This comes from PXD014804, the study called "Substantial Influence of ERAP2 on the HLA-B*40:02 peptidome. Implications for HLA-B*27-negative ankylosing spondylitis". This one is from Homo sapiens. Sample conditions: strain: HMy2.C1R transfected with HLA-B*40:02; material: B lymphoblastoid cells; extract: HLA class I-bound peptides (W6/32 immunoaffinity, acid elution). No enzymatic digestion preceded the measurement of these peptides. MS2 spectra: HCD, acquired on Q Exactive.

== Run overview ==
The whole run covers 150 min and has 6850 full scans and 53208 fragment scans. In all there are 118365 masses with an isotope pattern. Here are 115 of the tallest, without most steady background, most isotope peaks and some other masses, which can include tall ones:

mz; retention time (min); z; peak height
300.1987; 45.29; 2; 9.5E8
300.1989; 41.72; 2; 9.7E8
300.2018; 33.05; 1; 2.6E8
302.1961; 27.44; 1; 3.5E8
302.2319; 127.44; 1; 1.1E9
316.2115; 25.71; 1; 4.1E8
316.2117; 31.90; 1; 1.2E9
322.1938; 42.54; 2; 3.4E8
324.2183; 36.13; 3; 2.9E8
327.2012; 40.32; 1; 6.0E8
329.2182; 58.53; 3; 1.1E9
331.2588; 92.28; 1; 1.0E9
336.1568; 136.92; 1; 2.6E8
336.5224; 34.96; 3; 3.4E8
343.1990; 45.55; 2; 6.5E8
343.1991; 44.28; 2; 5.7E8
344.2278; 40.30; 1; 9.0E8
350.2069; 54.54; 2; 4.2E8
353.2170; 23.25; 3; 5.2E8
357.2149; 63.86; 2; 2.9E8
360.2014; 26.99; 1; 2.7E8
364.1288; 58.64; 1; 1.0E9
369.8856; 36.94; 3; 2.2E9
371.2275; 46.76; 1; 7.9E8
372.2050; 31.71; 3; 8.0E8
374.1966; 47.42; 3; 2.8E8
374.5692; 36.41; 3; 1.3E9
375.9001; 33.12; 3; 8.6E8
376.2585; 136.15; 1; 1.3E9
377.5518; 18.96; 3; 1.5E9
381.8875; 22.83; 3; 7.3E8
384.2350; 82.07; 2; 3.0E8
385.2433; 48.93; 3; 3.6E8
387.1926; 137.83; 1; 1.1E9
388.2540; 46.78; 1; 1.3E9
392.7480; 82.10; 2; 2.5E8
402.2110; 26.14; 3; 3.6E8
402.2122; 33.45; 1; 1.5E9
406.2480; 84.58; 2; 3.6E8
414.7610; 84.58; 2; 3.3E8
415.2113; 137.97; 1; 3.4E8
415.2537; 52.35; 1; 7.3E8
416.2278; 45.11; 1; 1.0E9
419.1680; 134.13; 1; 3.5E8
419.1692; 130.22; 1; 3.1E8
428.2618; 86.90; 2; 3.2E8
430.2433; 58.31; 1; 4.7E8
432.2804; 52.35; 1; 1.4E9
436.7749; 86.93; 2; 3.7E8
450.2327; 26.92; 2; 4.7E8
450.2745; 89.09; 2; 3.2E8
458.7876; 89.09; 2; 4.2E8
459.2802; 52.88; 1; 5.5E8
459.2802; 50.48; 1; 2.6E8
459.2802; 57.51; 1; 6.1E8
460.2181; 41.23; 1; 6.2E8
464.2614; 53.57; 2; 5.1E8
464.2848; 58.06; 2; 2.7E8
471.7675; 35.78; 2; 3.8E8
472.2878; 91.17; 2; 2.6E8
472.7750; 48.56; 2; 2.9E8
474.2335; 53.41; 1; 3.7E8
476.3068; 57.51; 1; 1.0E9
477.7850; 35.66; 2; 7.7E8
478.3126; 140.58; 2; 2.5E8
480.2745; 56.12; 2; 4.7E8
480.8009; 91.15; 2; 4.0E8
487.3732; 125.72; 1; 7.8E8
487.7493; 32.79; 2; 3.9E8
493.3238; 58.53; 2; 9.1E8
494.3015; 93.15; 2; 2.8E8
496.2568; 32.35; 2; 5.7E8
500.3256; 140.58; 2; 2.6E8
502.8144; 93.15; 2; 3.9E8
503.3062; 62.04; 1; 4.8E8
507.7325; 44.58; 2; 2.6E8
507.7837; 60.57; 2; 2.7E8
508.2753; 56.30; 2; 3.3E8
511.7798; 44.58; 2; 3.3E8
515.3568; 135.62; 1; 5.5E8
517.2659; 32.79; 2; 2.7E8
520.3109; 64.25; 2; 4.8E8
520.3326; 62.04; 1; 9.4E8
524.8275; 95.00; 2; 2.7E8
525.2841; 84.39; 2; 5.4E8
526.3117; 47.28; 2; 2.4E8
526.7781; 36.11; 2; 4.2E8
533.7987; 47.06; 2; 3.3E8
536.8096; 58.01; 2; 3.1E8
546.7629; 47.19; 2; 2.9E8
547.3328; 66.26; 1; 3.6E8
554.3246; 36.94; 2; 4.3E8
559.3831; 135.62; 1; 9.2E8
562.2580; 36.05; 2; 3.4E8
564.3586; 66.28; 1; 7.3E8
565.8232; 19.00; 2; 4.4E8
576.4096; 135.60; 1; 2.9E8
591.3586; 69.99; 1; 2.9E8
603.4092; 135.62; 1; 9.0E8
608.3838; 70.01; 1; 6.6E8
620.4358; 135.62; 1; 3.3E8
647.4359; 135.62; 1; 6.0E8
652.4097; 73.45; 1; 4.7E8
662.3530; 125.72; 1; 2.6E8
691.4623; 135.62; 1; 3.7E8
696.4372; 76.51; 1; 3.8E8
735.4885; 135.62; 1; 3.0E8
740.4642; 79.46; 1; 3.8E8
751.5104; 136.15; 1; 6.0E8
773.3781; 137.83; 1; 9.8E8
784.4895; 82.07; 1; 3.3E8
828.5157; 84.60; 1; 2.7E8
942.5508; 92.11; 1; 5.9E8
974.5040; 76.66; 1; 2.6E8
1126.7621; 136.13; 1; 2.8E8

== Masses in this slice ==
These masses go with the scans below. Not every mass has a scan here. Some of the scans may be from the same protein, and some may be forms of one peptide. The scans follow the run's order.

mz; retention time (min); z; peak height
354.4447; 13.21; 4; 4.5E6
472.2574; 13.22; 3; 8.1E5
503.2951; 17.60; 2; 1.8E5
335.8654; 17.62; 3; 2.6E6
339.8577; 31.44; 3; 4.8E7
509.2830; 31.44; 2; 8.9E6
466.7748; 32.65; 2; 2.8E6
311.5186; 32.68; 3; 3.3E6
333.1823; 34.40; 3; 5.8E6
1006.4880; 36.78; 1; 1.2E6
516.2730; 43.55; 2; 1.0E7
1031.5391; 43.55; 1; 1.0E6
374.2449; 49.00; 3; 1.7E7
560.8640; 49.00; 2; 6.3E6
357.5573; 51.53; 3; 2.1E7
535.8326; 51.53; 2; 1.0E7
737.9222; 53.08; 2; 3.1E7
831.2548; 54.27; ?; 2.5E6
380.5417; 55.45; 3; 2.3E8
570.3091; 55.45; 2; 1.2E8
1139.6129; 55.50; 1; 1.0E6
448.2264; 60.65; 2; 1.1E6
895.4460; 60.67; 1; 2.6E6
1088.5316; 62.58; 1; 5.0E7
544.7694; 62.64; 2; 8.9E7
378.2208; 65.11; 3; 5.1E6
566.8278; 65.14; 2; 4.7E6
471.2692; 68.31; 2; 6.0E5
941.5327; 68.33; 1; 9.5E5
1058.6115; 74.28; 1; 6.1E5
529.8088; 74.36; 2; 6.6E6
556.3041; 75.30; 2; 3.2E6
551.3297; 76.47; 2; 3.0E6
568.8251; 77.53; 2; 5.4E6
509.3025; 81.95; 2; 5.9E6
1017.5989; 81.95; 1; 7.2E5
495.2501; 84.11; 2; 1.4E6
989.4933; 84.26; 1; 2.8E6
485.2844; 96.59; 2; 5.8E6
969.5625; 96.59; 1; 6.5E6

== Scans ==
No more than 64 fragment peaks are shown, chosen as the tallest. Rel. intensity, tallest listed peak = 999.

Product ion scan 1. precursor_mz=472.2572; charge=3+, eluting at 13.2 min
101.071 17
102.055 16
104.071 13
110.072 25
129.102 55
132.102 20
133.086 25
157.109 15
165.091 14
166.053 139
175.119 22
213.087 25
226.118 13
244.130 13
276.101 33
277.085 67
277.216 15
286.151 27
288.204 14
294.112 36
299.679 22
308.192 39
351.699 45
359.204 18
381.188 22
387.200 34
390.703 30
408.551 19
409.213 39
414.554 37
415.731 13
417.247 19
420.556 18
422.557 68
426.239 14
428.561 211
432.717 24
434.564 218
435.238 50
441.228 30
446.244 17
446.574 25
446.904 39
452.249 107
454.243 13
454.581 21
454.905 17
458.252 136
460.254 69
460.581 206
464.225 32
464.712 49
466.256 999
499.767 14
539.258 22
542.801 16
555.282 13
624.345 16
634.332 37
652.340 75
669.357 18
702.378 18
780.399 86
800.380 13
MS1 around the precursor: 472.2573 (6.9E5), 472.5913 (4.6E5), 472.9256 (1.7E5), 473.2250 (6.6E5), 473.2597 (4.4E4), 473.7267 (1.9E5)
Candidate: RERRDREERL
Confidence in the match: 0.99
Source protein: Casein kinase I isoform delta (CSNK1D, P48730)
Peaks accounted for: imm. E = 102.055, y1 = 132.102, b2 = 286.151, y2 = 288.204, b4²⁺ = 299.679, y5²⁺ = 351.699, y6²⁺ = 409.213, y3 = 417.247, b6-H2O²⁺ = 426.239, precursor-H2O³⁺ = 466.256, b7²⁺ = 499.767, b8-H2O²⁺ = 555.282, y6-NH3 = 800.380
Apparently also in the isolation window: KDHASIQM[+15.9949] (2+, m/z 473.23): y1 = 166.053, b2 = 244.130, y2 = 294.112, b3 = 381.188, b5 = 539.258, b6 = 652.340, b7 = 780.399

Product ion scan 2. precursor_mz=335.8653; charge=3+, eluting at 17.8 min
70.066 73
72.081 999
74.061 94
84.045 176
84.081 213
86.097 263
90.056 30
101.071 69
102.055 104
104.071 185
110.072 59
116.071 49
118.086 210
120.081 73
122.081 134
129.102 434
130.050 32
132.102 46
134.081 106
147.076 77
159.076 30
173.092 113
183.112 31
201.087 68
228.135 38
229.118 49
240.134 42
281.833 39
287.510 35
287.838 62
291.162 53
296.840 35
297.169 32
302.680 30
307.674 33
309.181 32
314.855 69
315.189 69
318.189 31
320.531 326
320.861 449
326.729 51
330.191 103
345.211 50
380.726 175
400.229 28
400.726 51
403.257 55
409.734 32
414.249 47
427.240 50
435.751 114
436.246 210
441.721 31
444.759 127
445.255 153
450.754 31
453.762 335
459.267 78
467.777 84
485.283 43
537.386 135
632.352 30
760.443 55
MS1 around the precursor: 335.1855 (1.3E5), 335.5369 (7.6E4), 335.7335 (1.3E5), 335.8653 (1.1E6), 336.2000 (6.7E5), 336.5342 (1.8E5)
Candidate: AERKFKQV
Confidence in the match: 0.99
Source protein: DnaJ homolog subfamily B member 6 (DNAJB6, O75190)
Peaks accounted for: imm. V = 72.081, imm. E-H2O = 84.045, imm. K-NH3 = 84.081, imm. Q = 101.071, imm. E = 102.055, y1 = 118.086, imm. F = 120.081, a2 = 173.092, b2 = 201.087, y2-H2O = 228.135, y2-NH3 = 229.118, b5-H2O²⁺ = 307.674, precursor-NH3³⁺ = 330.191, b6²⁺ = 380.726, y6²⁺ = 403.257, ERK internal = 414.249, b7-H2O²⁺ = 435.751, b7-NH3²⁺ = 436.246, b7²⁺ = 444.759, y7-NH3²⁺ = 459.267, y7²⁺ = 467.777, b4 = 485.283, b5 = 632.352, b6 = 760.443

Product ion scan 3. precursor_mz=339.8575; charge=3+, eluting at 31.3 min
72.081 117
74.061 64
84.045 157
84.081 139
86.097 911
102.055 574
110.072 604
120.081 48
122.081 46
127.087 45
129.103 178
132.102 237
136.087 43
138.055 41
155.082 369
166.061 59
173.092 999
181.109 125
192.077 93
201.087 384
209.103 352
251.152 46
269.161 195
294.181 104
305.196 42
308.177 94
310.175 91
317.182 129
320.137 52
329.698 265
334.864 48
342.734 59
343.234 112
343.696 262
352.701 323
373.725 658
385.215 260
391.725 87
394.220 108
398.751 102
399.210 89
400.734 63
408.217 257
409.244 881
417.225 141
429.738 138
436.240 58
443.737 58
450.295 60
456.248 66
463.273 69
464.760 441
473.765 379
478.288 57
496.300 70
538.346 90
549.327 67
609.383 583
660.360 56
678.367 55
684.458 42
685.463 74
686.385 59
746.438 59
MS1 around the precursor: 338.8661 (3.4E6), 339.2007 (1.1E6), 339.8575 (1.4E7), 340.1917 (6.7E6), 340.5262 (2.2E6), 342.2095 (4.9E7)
Candidate: AEAHARIHL
Confidence in the match: 0.99
Source protein: DNA replication licensing factor MCM2 (MCM2, P49736)
Peaks accounted for: imm. E-H2O = 84.045, imm. L/I = 86.097, imm. E = 102.055, imm. H = 110.072, y1 = 132.102, a2 = 173.092, AH-CO internal = 181.109, b2 = 201.087, AH internal = 209.103, y2-H2O = 251.152, y2 = 269.161, y5²⁺ = 305.196, y6²⁺ = 373.725, y7-NH3²⁺ = 400.734, y7²⁺ = 409.244, AHAR internal = 436.240, b8²⁺ = 443.737, y8-H2O²⁺ = 464.760, y8²⁺ = 473.765, HARI internal = 478.288, y4 = 538.346, y5 = 609.383, y6 = 746.438

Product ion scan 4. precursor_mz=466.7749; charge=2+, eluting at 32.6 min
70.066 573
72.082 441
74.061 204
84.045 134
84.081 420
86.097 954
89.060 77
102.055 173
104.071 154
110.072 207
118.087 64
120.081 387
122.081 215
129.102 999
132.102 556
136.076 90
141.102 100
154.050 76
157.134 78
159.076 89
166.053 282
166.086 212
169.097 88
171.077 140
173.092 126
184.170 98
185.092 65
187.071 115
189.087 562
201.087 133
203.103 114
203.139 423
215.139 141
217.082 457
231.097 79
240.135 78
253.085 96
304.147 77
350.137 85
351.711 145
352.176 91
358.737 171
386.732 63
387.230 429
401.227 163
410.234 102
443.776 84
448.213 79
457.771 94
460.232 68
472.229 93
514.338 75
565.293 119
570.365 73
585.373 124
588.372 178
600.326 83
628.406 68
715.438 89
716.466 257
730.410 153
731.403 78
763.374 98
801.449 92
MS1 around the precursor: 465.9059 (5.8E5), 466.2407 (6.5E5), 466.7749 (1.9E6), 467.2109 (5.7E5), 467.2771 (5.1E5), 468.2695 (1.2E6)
Candidate: SEKSKGIAL
Confidence in the match: 0.99
Source protein: DNA polymerase theta (POLQ, O75417)
Peaks accounted for: imm. E-H2O = 84.045, imm. K-NH3 = 84.081, imm. L/I = 86.097, imm. E = 102.055, y1 = 132.102, a2 = 189.087, y2 = 203.139, b2 = 217.082, y7²⁺ = 358.737, b8²⁺ = 401.227, precursor-H2O²⁺ = 457.771, y6-H2O = 570.365, y6 = 588.372, y7 = 716.466, b7 = 730.410, b8 = 801.449

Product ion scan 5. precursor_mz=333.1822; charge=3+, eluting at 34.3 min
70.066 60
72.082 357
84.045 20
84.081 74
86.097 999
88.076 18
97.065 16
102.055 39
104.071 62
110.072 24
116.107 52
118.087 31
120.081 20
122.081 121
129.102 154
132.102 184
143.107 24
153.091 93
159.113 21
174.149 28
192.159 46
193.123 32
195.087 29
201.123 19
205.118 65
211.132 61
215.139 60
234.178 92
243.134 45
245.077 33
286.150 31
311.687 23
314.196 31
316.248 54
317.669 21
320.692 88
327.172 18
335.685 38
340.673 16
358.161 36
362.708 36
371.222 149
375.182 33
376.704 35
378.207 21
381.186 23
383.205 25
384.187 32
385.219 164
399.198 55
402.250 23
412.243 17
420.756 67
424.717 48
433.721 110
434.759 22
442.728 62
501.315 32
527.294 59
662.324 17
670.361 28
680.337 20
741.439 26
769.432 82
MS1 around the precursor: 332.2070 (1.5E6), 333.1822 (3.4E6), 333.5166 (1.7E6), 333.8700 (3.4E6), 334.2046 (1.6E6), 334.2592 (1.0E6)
Candidate: LEDLKGHSV
Confidence in the match: 0.99
Source protein: DNA replication licensing factor MCM2 (MCM2, P49736)
Peaks accounted for: imm. V = 72.082, imm. E-H2O = 84.045, imm. K-NH3 = 84.081, imm. L/I = 86.097, imm. E = 102.055, imm. H = 110.072, y1 = 118.087, GH internal = 195.087, y2 = 205.118, a2 = 215.139, b2 = 243.134, ED internal = 245.077, y6-H2O²⁺ = 311.687, y6²⁺ = 320.692, b3 = 358.161, y7²⁺ = 378.207, y4-H2O = 381.186, y4 = 399.198, y8-H2O²⁺ = 433.721, y8²⁺ = 442.728, y5 = 527.294

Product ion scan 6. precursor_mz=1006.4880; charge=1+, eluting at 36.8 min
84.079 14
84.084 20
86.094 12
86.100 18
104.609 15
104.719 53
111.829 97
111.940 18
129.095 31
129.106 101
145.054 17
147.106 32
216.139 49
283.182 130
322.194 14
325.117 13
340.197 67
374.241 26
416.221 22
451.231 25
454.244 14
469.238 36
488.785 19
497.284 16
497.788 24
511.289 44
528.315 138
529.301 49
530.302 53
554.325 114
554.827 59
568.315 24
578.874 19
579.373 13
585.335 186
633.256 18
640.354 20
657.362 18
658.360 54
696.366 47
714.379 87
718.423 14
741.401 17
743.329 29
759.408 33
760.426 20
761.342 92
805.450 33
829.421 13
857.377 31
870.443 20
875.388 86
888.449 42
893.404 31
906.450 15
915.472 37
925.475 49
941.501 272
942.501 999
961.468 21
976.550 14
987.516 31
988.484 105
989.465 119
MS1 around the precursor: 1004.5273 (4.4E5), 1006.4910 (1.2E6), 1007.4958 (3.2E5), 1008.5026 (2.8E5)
Candidate: YEEGPGKNL
Confidence in the match: 0.99
Source protein: Cytochrome c oxidase subunit 7C, mitochondrial (COX7C, P15954)
Peaks accounted for: GPGK internal = 340.197, y3 = 374.241, y5-NH3 = 511.289, y5 = 528.315, y6-NH3 = 568.315, y6 = 585.335, b6 = 633.256, y7-H2O = 696.366, y7 = 714.379, b7-H2O = 743.329, b7 = 761.342, b8-H2O = 857.377, b8 = 875.388, precursor-H2O = 988.484, precursor-NH3 = 989.465

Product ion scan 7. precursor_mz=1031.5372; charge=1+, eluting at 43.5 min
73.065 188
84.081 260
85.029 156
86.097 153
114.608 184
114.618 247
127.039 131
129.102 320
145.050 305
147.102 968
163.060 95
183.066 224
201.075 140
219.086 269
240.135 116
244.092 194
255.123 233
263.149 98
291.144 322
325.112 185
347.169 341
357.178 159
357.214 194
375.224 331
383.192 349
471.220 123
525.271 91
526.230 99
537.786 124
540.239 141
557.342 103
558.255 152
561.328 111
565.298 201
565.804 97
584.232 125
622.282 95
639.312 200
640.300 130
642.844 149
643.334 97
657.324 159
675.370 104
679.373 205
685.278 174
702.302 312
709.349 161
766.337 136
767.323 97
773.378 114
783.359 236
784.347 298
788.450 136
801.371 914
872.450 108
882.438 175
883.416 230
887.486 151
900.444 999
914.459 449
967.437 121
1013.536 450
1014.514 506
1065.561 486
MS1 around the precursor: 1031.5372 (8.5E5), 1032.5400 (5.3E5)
Candidate: NELNSVKEV
Confidence in the match: 0.99
Source protein: Aftiphilin (AFTPH, Q6ULP2)
Peaks accounted for: imm. K-NH3 = 84.081, imm. L/I = 86.097, b2 = 244.092, b3 = 357.178, y3-H2O = 357.214, y3 = 375.224, b4 = 471.220, b5-H2O = 540.239, b5 = 558.255, y5 = 561.328, b6-H2O = 639.312, b6-NH3 = 640.300, b6 = 657.324, y6 = 675.370, y7 = 788.450, b8 = 914.459, precursor-H2O = 1013.536, precursor-NH3 = 1014.514

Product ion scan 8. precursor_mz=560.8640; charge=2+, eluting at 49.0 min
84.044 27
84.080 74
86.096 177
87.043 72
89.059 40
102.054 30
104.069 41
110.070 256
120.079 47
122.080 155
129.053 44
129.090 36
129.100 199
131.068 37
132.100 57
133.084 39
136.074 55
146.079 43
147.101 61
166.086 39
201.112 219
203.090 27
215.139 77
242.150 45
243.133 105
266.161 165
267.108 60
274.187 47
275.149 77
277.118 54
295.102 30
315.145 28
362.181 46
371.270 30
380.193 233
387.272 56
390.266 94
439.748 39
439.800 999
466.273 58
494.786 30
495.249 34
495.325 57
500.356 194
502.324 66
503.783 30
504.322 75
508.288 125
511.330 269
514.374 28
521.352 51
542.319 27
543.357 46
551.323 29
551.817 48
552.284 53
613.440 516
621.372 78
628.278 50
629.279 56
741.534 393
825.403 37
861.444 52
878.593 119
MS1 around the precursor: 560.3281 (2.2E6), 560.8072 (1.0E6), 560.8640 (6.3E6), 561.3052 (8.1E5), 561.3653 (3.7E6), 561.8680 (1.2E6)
Candidate: LEHKIIIRV
Confidence in the match: 0.99
Source protein: DNA-directed RNA polymerase II subunit RPB11-a (POLR2J, P52435) (or a close relative)
Peaks accounted for: imm. E-H2O = 84.044, imm. K-NH3 = 84.080, imm. L/I = 86.096, imm. E = 102.054, imm. H = 110.070, a2 = 215.139, b2 = 243.133, HK internal = 266.161, EH internal = 267.108, y2 = 274.187, b3-H2O = 362.181, y6²⁺ = 371.270, b3 = 380.193, y3 = 387.272, y7²⁺ = 439.800, y4 = 500.356, b8²⁺ = 502.324, y8²⁺ = 504.322, b4 = 508.288, y5 = 613.440, b5 = 621.372, y6 = 741.534, y7 = 878.593

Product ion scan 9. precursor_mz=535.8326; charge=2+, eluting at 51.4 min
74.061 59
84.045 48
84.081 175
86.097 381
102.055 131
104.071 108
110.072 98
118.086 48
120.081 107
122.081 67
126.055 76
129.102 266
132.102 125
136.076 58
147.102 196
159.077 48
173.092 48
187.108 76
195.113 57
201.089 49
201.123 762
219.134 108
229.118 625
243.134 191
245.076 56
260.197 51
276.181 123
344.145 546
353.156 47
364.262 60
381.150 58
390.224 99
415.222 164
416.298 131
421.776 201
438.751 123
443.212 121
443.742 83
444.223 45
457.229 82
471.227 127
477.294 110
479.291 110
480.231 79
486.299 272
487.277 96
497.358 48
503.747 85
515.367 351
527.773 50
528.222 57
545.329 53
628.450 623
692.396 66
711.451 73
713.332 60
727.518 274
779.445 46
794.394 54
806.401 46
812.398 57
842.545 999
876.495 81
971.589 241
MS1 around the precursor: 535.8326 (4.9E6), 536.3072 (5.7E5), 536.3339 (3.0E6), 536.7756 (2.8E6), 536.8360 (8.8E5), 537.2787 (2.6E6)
Candidate: VEDVIVRKL
Confidence in the match: 0.99
Source protein: Bromodomain-containing protein 8 (BRD8, Q9H0E9)
Peaks accounted for: imm. E-H2O = 84.045, imm. K-NH3 = 84.081, imm. L/I = 86.097, imm. E = 102.055, y1 = 132.102, a2 = 201.123, b2 = 229.118, ED internal = 245.076, y2 = 260.197, b3 = 344.145, y6²⁺ = 364.262, a4 = 415.222, y3 = 416.298, y7²⁺ = 421.776, b4 = 443.212, EDVI internal = 457.229, y8-H2O²⁺ = 477.294, y8²⁺ = 486.299, y4-H2O = 497.358, y4 = 515.367, y5 = 628.450, y6 = 727.518, y7 = 842.545, y8 = 971.589
Apparently also in the isolation window: GEGHFGKVEL (2+, m/z 536.78): b4 = 381.150, b5 = 528.222, y5 = 545.329, y6 = 692.396, b7 = 713.332

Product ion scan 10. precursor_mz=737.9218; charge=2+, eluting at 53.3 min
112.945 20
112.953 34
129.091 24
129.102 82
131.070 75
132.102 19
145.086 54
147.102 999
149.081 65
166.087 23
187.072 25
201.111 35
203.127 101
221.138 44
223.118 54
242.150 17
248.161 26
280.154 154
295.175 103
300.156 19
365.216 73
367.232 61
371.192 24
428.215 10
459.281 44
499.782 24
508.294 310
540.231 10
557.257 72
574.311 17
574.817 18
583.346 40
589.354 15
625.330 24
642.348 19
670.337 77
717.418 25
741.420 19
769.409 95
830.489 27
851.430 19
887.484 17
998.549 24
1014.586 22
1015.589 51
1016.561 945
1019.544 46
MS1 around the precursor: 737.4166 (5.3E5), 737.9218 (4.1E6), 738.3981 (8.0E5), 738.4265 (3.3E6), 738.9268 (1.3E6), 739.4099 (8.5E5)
Candidate: no peptide assigned

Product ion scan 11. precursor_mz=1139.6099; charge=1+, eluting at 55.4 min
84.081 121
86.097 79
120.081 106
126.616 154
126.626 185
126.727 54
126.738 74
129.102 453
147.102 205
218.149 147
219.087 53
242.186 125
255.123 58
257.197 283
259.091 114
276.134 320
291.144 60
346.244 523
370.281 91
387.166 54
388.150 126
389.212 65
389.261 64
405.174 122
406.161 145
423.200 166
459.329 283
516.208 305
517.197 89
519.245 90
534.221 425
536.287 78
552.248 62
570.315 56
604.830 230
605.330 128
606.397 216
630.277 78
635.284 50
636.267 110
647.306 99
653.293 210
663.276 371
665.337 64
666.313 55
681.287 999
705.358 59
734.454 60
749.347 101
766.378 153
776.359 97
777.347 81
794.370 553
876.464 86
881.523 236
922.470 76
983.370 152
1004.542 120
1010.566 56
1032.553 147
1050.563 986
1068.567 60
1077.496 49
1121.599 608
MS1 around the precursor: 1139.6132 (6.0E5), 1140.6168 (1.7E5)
Candidate: EEFQFIKKA
Confidence in the match: 0.99
Source protein: Microfibrillar-associated protein 1 (MFAP1, P55081)
Peaks accounted for: imm. K-NH3 = 84.081, imm. L/I = 86.097, imm. F = 120.081, y2 = 218.149, IK internal = 242.186, KK internal = 257.197, b2 = 259.091, FQ internal = 276.134, y3 = 346.244, IKK internal = 370.281, EFQ-H2O internal = 387.166, EFQ internal = 405.174, b3 = 406.161, FQF internal = 423.200, y4 = 459.329, b4-H2O = 516.208, b4-NH3 = 517.197, b4 = 534.221, FQFI internal = 536.287, EFQF internal = 552.248, y5 = 606.397, a5 = 653.293, b5-H2O = 663.276, b5 = 681.287, y6 = 734.454, a6 = 766.378, b6-H2O = 776.359, b6-NH3 = 777.347, b6 = 794.370, y7 = 881.523, b7 = 922.470, y8 = 1010.566, b8-H2O = 1032.553, b8 = 1050.563, precursor-H2O = 1121.599

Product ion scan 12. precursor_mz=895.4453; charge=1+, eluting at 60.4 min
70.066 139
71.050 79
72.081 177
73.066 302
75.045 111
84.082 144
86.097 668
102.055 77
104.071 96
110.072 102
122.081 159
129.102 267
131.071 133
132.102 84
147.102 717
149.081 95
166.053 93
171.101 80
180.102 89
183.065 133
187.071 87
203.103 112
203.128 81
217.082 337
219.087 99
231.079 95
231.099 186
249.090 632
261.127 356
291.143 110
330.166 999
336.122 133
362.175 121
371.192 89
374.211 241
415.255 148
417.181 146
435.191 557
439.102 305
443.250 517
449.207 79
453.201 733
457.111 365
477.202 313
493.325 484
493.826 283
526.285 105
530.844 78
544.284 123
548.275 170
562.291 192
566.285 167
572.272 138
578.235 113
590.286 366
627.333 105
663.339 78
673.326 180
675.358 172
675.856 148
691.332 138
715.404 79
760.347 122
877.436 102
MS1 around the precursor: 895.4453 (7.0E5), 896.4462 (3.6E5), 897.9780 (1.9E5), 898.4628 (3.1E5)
Candidate: SELIM[+15.9949]TSV
Confidence in the match: 0.99
Source protein: TLR adapter interacting with SLC15A4 on the lysosome (TASL, Q9HAI6)
Peaks accounted for: imm. V = 72.081, imm. L/I = 86.097, imm. E = 102.055, b2 = 217.082, b3 = 330.166, M[+15.9949]TS internal = 336.122, IM[+15.9949]T internal = 362.175, LIM[+15.9949] internal = 374.211, a4 = 415.255, y4-H2O = 435.191, b4 = 443.250, IM[+15.9949]TS internal = 449.207, y4 = 453.201, b5-CH4SO = 526.285, y5-H2O = 548.275, a5 = 562.291, y5 = 566.285, b5-H2O = 572.272, b5 = 590.286, b6-CH4SO = 627.333, a6 = 663.339, b6-H2O = 673.326, b6 = 691.332, precursor-H2O = 877.436

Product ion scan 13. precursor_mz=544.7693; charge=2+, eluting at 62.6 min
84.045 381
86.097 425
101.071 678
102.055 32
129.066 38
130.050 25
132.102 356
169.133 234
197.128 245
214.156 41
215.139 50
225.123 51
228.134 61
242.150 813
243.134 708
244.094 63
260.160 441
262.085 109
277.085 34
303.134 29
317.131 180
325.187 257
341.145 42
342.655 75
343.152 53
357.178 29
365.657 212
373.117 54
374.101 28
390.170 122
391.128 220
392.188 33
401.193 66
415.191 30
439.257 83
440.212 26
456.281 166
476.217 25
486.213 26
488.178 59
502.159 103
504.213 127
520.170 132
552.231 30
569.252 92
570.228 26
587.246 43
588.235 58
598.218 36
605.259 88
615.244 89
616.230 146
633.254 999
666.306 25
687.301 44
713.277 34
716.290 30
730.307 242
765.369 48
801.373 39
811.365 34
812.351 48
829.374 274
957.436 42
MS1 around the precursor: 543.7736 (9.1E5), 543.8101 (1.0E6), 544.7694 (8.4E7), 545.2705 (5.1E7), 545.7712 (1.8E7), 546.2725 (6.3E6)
Candidate: IEM[+15.9949]NEPVQL
Confidence in the match: 0.99
Source protein: Proliferating cell nuclear antigen (PCNA, P12004)
Peaks accounted for: imm. E-H2O = 84.045, imm. L/I = 86.097, imm. Q = 101.071, imm. E = 102.055, y1 = 132.102, PV-CO internal = 169.133, PV internal = 197.128, a2 = 215.139, b2-H2O = 225.123, VQ internal = 228.134, y2-H2O = 242.150, b2 = 243.134, NE internal = 244.094, y2 = 260.160, M[+15.9949]N internal = 262.085, EM[+15.9949] internal = 277.085, PVQ internal = 325.187, NEP internal = 341.145, EM[+15.9949]N-H2O internal = 373.117, b3 = 390.170, EM[+15.9949]N internal = 391.128, y4-NH3 = 439.257, b4-CH4SO = 440.212, y4 = 456.281, a4 = 476.217, M[+15.9949]NEP internal = 488.178, b4 = 504.213, EM[+15.9949]NE internal = 520.170, b5-CH4SO = 569.252, a5 = 605.259, b5-H2O = 615.244, b5-NH3 = 616.230, b5 = 633.254, b6-CH4SO = 666.306, b6-NH3 = 713.277, b6 = 730.307, b7-H2O = 811.365, b7-NH3 = 812.351, b7 = 829.374, b8 = 957.436

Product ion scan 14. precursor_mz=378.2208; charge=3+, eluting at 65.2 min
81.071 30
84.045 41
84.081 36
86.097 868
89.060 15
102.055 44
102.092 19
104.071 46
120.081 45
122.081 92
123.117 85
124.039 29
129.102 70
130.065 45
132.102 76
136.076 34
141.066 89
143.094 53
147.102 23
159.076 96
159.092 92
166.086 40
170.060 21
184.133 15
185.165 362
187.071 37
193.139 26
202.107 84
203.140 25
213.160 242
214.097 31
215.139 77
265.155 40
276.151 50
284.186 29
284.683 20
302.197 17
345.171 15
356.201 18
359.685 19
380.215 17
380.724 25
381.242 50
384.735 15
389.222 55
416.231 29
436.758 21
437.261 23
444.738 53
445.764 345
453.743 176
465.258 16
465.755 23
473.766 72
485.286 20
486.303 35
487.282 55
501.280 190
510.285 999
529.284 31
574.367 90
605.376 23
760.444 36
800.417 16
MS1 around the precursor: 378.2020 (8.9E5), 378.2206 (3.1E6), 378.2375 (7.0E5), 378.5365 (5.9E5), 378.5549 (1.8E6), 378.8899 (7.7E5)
Candidate: LEERFRVAI
Confidence in the match: 0.99
Source protein: DNA-directed RNA polymerase II subunit RPB11-a (POLR2J, P52435)
Peaks accounted for: imm. E-H2O = 84.045, imm. L/I = 86.097, imm. E = 102.055, imm. F = 120.081, y1 = 132.102, y2 = 203.140, a2 = 215.139, y6²⁺ = 381.242, b6²⁺ = 416.231, y7-H2O²⁺ = 436.758, y7-H2O²⁺ iso1 = 437.261, y7²⁺ = 445.764, b8²⁺ = 501.280, y8²⁺ = 510.285, y5 = 605.376

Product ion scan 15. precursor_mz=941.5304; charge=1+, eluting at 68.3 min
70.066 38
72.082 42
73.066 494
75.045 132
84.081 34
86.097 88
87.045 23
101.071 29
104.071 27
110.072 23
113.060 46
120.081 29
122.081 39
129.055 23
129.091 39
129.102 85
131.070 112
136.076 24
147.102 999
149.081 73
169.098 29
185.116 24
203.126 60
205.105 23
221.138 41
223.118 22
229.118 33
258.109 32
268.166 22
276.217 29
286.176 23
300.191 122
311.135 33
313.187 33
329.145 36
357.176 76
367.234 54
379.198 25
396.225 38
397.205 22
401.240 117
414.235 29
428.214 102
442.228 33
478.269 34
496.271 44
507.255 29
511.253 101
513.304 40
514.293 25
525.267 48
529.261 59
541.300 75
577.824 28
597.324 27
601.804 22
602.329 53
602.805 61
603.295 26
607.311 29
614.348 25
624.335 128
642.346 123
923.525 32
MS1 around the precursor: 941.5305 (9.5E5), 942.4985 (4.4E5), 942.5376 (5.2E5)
Candidate: VEQALTPAL
Confidence in the match: 0.90
Lower-ranked matches: GADLALTPLA - 0.05
Another sequence also explains some of the peaks.
Source protein: Interferon regulatory factor 1 (IRF1, P10914)
Fragments explained for the leading candidate: imm. P = 70.066, imm. V = 72.082, imm. L/I = 86.097, imm. Q = 101.071, b2 = 229.118, ALT-H2O internal = 268.166, ALT internal = 286.176, y3 = 300.191, EQA-H2O internal = 311.135, QAL internal = 313.187, EQA internal = 329.145, b3 = 357.176, y4 = 401.240, QALT internal = 414.235, b4 = 428.214, EQAL internal = 442.228, a5 = 513.304, b5 = 541.300, a6 = 614.348, b6-H2O = 624.335, b6 = 642.346, precursor-H2O = 923.525

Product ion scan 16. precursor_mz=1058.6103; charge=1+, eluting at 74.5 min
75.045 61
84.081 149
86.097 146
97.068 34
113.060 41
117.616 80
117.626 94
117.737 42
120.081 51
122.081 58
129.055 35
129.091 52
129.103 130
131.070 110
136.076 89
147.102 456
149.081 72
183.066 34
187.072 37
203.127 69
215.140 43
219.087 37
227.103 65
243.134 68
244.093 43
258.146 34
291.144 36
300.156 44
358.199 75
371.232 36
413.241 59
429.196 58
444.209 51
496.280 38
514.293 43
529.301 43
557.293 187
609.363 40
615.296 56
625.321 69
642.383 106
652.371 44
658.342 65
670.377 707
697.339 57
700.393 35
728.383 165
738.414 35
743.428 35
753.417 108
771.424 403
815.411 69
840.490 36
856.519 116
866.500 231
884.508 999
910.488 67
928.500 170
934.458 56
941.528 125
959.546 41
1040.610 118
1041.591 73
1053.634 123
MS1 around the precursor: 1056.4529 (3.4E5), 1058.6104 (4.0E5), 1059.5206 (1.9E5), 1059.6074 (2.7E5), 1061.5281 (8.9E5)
Candidate: KEGELITIGV
Confidence in the match: 0.99
Source protein: Transient receptor potential cation channel subfamily M member 2 (TRPM2, O94759)
Peaks accounted for: imm. K-NH3 = 84.081, imm. L/I = 86.097, EG internal = 187.072, IT internal = 215.140, EL internal = 243.134, b2 = 258.146, GEL internal = 300.156, y4-H2O = 371.232, GELI internal = 413.241, EGEL internal = 429.196, b4 = 444.209, a5 = 529.301, b5 = 557.293, a6 = 642.383, b6-H2O = 652.371, b6 = 670.377, a7 = 743.428, b7-H2O = 753.417, b7 = 771.424, a8 = 856.519, b8-H2O = 866.500, b8 = 884.508, b9 = 941.528, precursor-NH3 = 1041.591

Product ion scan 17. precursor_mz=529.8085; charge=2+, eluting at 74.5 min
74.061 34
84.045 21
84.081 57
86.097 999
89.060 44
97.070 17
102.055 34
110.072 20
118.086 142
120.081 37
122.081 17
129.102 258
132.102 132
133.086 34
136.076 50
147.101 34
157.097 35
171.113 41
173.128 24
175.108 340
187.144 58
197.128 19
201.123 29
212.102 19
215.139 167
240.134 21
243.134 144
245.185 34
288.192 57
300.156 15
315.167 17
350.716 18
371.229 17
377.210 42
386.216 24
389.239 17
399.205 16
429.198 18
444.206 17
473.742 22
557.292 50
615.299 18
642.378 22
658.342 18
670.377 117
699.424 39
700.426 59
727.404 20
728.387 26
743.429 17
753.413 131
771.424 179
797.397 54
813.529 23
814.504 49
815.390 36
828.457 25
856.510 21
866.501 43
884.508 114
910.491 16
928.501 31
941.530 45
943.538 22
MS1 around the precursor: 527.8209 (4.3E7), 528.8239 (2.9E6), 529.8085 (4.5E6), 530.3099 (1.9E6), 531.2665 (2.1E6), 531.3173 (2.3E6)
Same neutral mass as scan 16, at another charge and at about the same time. Shared peaks include scan 16's b4, b5, b6, b7, b8 and b9.
Candidate: KEGELITIGV
Confidence in the match: 0.99
Source protein: Transient receptor potential cation channel subfamily M member 2 (TRPM2, O94759)
Peaks accounted for: imm. T = 74.061, imm. E-H2O = 84.045, imm. K-NH3 = 84.081, imm. L/I = 86.097, imm. E = 102.055, y1 = 118.086, y2-H2O = 157.097, IG internal = 171.113, y2 = 175.108, IT-CO internal = 187.144, IT-H2O internal = 197.128, IT internal = 215.139, b2-H2O = 240.134, EL internal = 243.134, y3 = 288.192, GEL internal = 300.156, b3 = 315.167, y4-H2O = 371.229, b7-H2O²⁺ = 377.210, b7²⁺ = 386.216, y4 = 389.239, EGEL internal = 429.198, b4 = 444.206, b5 = 557.292, a6 = 642.378, b6 = 670.377, a7 = 743.429, b7-H2O = 753.413, b7 = 771.424, a8 = 856.510, b8-H2O = 866.501, b8 = 884.508, b9 = 941.530

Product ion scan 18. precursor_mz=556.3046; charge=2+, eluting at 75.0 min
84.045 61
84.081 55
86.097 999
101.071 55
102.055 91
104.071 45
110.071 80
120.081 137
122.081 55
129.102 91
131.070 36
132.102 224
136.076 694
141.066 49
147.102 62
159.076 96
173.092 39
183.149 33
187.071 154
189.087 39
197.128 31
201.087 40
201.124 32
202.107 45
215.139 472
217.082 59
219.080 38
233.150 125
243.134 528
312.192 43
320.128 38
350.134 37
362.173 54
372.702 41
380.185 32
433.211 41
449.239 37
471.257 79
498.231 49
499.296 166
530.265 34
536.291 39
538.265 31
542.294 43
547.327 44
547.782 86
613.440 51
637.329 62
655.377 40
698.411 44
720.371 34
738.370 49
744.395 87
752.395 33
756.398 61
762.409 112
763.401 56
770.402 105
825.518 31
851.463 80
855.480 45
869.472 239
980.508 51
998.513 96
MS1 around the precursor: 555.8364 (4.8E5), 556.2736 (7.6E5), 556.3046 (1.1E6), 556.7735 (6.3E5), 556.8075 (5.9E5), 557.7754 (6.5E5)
Candidate: IEVDLAHTTL
Confidence in the match: 0.99
Source protein: PRKCA-binding protein (PICK1, Q9NRD5)
Peaks accounted for: imm. E-H2O = 84.045, imm. L/I = 86.097, imm. E = 102.055, imm. H = 110.071, y1 = 132.102, a2 = 215.139, y2 = 233.150, b2 = 243.134, y4 = 471.257, y5 = 542.294, y6 = 655.377, y7-H2O = 752.395, y7 = 770.402, y8-H2O = 851.463, y8 = 869.472, b9 = 980.508, y9 = 998.513

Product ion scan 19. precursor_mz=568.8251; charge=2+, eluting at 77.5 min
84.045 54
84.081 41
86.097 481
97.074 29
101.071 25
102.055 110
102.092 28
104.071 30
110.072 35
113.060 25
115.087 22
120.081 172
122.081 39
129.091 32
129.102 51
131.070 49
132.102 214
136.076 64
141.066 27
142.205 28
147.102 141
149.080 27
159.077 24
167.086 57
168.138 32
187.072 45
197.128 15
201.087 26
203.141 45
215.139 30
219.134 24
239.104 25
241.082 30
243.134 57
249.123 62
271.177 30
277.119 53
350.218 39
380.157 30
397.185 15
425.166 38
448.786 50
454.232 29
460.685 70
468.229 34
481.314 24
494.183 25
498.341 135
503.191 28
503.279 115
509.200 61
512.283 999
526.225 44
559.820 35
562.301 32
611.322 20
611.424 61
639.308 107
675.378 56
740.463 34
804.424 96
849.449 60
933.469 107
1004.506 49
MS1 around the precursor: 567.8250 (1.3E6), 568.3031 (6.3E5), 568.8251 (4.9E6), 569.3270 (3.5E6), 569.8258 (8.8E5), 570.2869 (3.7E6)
Candidate: [-17.0265]-QERELPLRL
Confidence in the match: 0.99
Source protein: Bromo adjacent homology domain-containing 1 protein (BAHD1, Q8TBE0)
Peaks accounted for: a1 = 84.045, imm. L/I = 86.097, imm. Q = 101.071, imm. E = 102.055, y1 = 132.102, b2 = 241.082, y2-NH3 = 271.177, b3-NH3 = 380.157, b3 = 397.185, y7²⁺ = 448.786, y4-NH3 = 481.314, y4 = 498.341, b8²⁺ = 503.279, b4-NH3 = 509.200, b4 = 526.225, precursor-H2O²⁺ = 559.820, y5 = 611.424, b5 = 639.308, y6 = 740.463, b7 = 849.449

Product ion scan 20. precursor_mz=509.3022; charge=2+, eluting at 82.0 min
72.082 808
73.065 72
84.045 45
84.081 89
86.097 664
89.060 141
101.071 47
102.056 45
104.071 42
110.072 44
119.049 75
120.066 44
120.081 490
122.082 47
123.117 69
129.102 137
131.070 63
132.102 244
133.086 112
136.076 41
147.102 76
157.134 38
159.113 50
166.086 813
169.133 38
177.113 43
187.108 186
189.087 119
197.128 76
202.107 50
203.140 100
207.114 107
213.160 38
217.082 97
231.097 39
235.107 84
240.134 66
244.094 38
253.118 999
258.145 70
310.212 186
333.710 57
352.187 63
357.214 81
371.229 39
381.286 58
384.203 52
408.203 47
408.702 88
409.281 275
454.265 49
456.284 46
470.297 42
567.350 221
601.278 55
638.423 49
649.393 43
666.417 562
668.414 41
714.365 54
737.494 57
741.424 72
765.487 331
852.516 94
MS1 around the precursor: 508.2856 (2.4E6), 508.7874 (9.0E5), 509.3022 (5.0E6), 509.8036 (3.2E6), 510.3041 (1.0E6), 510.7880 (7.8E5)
Candidate: KEPVLVVSF
Confidence in the match: 0.99
Source protein: NADH dehydrogenase [ubiquinone] 1 alpha subcomplex subunit 3 (NDUFA3, O95167)
Peaks accounted for: imm. V = 72.082, imm. E-H2O = 84.045, imm. K-NH3 = 84.081, imm. L/I = 86.097, imm. E = 102.056, imm. F = 120.081, VS-CO internal = 159.113, y1 = 166.086, PV-CO internal = 169.133, VS internal = 187.108, PV internal = 197.128, VL internal = 213.160, y2-H2O = 235.107, b2-H2O = 240.134, y2 = 253.118, b2 = 258.145, PVL internal = 310.212, b6²⁺ = 333.710, y3 = 352.187, PVLV internal = 409.281, b4 = 454.265, b5 = 567.350, a6 = 638.423, b6-NH3 = 649.393, b6 = 666.417, a7 = 737.494, b7 = 765.487, b8 = 852.516

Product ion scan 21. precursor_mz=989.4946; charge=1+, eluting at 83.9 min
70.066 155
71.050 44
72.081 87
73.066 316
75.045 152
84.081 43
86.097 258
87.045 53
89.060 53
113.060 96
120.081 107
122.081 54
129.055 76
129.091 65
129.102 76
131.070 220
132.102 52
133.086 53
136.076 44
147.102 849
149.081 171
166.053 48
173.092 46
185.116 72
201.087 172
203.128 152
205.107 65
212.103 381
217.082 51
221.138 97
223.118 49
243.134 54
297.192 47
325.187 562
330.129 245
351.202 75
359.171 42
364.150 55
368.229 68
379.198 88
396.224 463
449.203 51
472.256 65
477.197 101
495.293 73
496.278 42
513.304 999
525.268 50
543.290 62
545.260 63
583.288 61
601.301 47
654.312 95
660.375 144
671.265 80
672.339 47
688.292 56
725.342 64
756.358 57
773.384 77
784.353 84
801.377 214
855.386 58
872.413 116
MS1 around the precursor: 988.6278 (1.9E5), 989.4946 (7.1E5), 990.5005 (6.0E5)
Candidate: AEEFPNLAV
Confidence in the match: 0.99
Source protein: Selenocysteine insertion sequence-binding protein 2 (SECISBP2, Q96T21)
Peaks accounted for: imm. P = 70.066, imm. V = 72.081, imm. L/I = 86.097, imm. F = 120.081, a2 = 173.092, b2 = 201.087, PNL internal = 325.187, b3 = 330.129, FPN internal = 359.171, PNLA internal = 396.224, a4 = 449.203, FPNL internal = 472.256, b4 = 477.197, y5-NH3 = 496.278, y5 = 513.304, y6 = 660.375, b6-NH3 = 671.265, b6 = 688.292, a7 = 773.384, b7-NH3 = 784.353, b7 = 801.377, b8-NH3 = 855.386, b8 = 872.413

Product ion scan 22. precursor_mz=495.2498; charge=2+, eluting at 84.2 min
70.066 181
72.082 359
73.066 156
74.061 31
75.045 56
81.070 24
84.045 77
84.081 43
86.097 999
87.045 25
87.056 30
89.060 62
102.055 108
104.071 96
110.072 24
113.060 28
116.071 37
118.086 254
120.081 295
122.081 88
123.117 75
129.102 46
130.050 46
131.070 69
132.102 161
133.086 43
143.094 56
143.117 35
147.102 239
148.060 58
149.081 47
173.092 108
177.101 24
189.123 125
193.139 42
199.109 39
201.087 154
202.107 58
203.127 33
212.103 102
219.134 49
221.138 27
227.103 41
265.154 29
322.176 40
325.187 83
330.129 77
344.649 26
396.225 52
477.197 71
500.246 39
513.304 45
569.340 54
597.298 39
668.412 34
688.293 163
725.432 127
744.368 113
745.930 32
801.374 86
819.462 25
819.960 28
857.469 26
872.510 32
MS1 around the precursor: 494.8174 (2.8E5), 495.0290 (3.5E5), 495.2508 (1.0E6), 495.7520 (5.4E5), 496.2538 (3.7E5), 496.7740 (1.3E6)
Same neutral mass as scan 21, at another charge and at about the same time. The peaks in common include that scan's b2, b3, b4, b6, b7 and y5.
Candidate: AEEFPNLAV
Confidence in the match: 0.99
Source protein: Selenocysteine insertion sequence-binding protein 2 (SECISBP2, Q96T21)
Peaks accounted for: imm. P = 70.066, imm. V = 72.082, imm. E-H2O = 84.045, imm. L/I = 86.097, imm. N = 87.056, imm. E = 102.055, y1 = 118.086, imm. F = 120.081, a2 = 173.092, y2 = 189.123, b2 = 201.087, PN internal = 212.103, PNL internal = 325.187, b3 = 330.129, PNLA internal = 396.225, b4 = 477.197, y5 = 513.304, b6 = 688.293, b7 = 801.374

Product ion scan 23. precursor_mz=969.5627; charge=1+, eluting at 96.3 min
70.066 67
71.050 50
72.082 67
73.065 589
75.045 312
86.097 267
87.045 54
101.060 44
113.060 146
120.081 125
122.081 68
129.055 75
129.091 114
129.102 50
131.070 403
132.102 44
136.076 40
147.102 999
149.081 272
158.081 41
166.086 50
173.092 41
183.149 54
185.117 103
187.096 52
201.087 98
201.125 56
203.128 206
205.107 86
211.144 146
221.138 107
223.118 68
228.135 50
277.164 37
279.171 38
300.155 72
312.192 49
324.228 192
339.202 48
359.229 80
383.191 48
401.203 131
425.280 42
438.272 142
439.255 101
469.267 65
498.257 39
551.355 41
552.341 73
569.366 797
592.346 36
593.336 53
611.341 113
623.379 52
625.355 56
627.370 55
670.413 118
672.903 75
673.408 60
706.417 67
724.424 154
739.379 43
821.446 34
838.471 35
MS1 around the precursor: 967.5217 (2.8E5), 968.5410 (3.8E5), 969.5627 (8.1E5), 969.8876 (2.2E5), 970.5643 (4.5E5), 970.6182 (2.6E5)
Candidate: AEVTPLLNL
Confidence in the match: 0.98
Source protein: Survival of motor neuron-related-splicing factor 30 (SMNDC1, O75940)
Peaks accounted for: imm. P = 70.066, imm. V = 72.082, imm. L/I = 86.097, y1 = 132.102, a2 = 173.092, b2 = 201.087, y2-H2O = 228.135, b3 = 300.155, TPL internal = 312.192, PLL internal = 324.228, y3 = 359.229, b4-H2O = 383.191, b4 = 401.203, TPLL internal = 425.280, PLLN internal = 438.272, b5 = 498.257, y5-NH3 = 552.341, y5 = 569.366, b6-H2O = 593.336, b6 = 611.341, y6 = 670.413, b7-H2O = 706.417, b7 = 724.424, b8-NH3 = 821.446, b8 = 838.471

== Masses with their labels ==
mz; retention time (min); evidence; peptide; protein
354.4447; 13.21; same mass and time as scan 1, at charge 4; RERRDREERL; CSNK1D
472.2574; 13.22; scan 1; RERRDREERL; CSNK1D
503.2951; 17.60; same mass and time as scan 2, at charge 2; AERKFKQV; DNAJB6
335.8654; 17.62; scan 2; AERKFKQV; DNAJB6
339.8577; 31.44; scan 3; AEAHARIHL; MCM2
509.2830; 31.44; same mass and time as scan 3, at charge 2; AEAHARIHL; MCM2
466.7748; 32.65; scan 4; SEKSKGIAL; POLQ
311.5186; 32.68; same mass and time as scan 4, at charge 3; SEKSKGIAL; POLQ
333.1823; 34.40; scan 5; LEDLKGHSV; MCM2
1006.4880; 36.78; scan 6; YEEGPGKNL; COX7C
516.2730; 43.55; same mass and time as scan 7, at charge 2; NELNSVKEV; AFTPH
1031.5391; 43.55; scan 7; NELNSVKEV; AFTPH
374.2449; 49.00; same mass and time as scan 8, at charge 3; LEHKIIIRV; POLR2J (or a close relative)
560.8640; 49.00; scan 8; LEHKIIIRV; POLR2J (or a close relative)
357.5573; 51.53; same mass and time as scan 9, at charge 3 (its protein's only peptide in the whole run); VEDVIVRKL; BRD8 (rests on one peptide)
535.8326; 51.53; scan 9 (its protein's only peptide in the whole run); VEDVIVRKL; BRD8 (rests on one peptide)
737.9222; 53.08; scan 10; unassigned; -
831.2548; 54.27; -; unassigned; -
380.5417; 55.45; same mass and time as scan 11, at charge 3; EEFQFIKKA; MFAP1
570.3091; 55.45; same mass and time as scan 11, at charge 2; EEFQFIKKA; MFAP1
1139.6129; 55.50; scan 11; EEFQFIKKA; MFAP1
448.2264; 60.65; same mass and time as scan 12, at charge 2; SELIM[+15.9949]TSV; TASL
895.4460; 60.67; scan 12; SELIM[+15.9949]TSV; TASL
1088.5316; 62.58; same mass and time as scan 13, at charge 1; IEM[+15.9949]NEPVQL; PCNA
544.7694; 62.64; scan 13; IEM[+15.9949]NEPVQL; PCNA
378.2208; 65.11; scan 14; LEERFRVAI; POLR2J
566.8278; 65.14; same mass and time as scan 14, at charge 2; LEERFRVAI; POLR2J
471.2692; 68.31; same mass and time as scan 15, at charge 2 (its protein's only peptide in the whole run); VEQALTPAL; IRF1 (rests on one peptide)
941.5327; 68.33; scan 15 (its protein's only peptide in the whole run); VEQALTPAL; IRF1 (rests on one peptide)
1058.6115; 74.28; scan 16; KEGELITIGV; TRPM2
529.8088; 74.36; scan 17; KEGELITIGV; TRPM2
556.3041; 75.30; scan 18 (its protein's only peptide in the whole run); IEVDLAHTTL; PICK1 (rests on one peptide)
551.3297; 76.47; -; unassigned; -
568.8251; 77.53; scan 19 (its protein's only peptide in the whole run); [-17.0265]-QERELPLRL; BAHD1 (rests on one peptide)
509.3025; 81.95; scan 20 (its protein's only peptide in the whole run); KEPVLVVSF; NDUFA3 (rests on one peptide)
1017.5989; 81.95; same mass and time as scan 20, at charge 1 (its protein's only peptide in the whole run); KEPVLVVSF; NDUFA3 (rests on one peptide)
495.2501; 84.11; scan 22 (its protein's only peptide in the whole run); AEEFPNLAV; SECISBP2 (rests on one peptide)
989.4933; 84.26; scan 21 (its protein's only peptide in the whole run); AEEFPNLAV; SECISBP2 (rests on one peptide)
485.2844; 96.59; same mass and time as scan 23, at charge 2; AEVTPLLNL; SMNDC1
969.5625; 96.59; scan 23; AEVTPLLNL; SMNDC1

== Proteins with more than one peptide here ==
- Scans 3 and 5: 2 peptides of DNA replication licensing factor MCM2 (MCM2, P49736). These scans cover residues 174-182 and 774-782 of its 904 residues.
- Scans 8 and 14: 2 peptides of DNA-directed RNA polymerase II subunit RPB11-a (POLR2J, P52435). These scans cover residues 67-75 and 101-109 of its 117 residues. 1 of the peptides could also come from a close relative.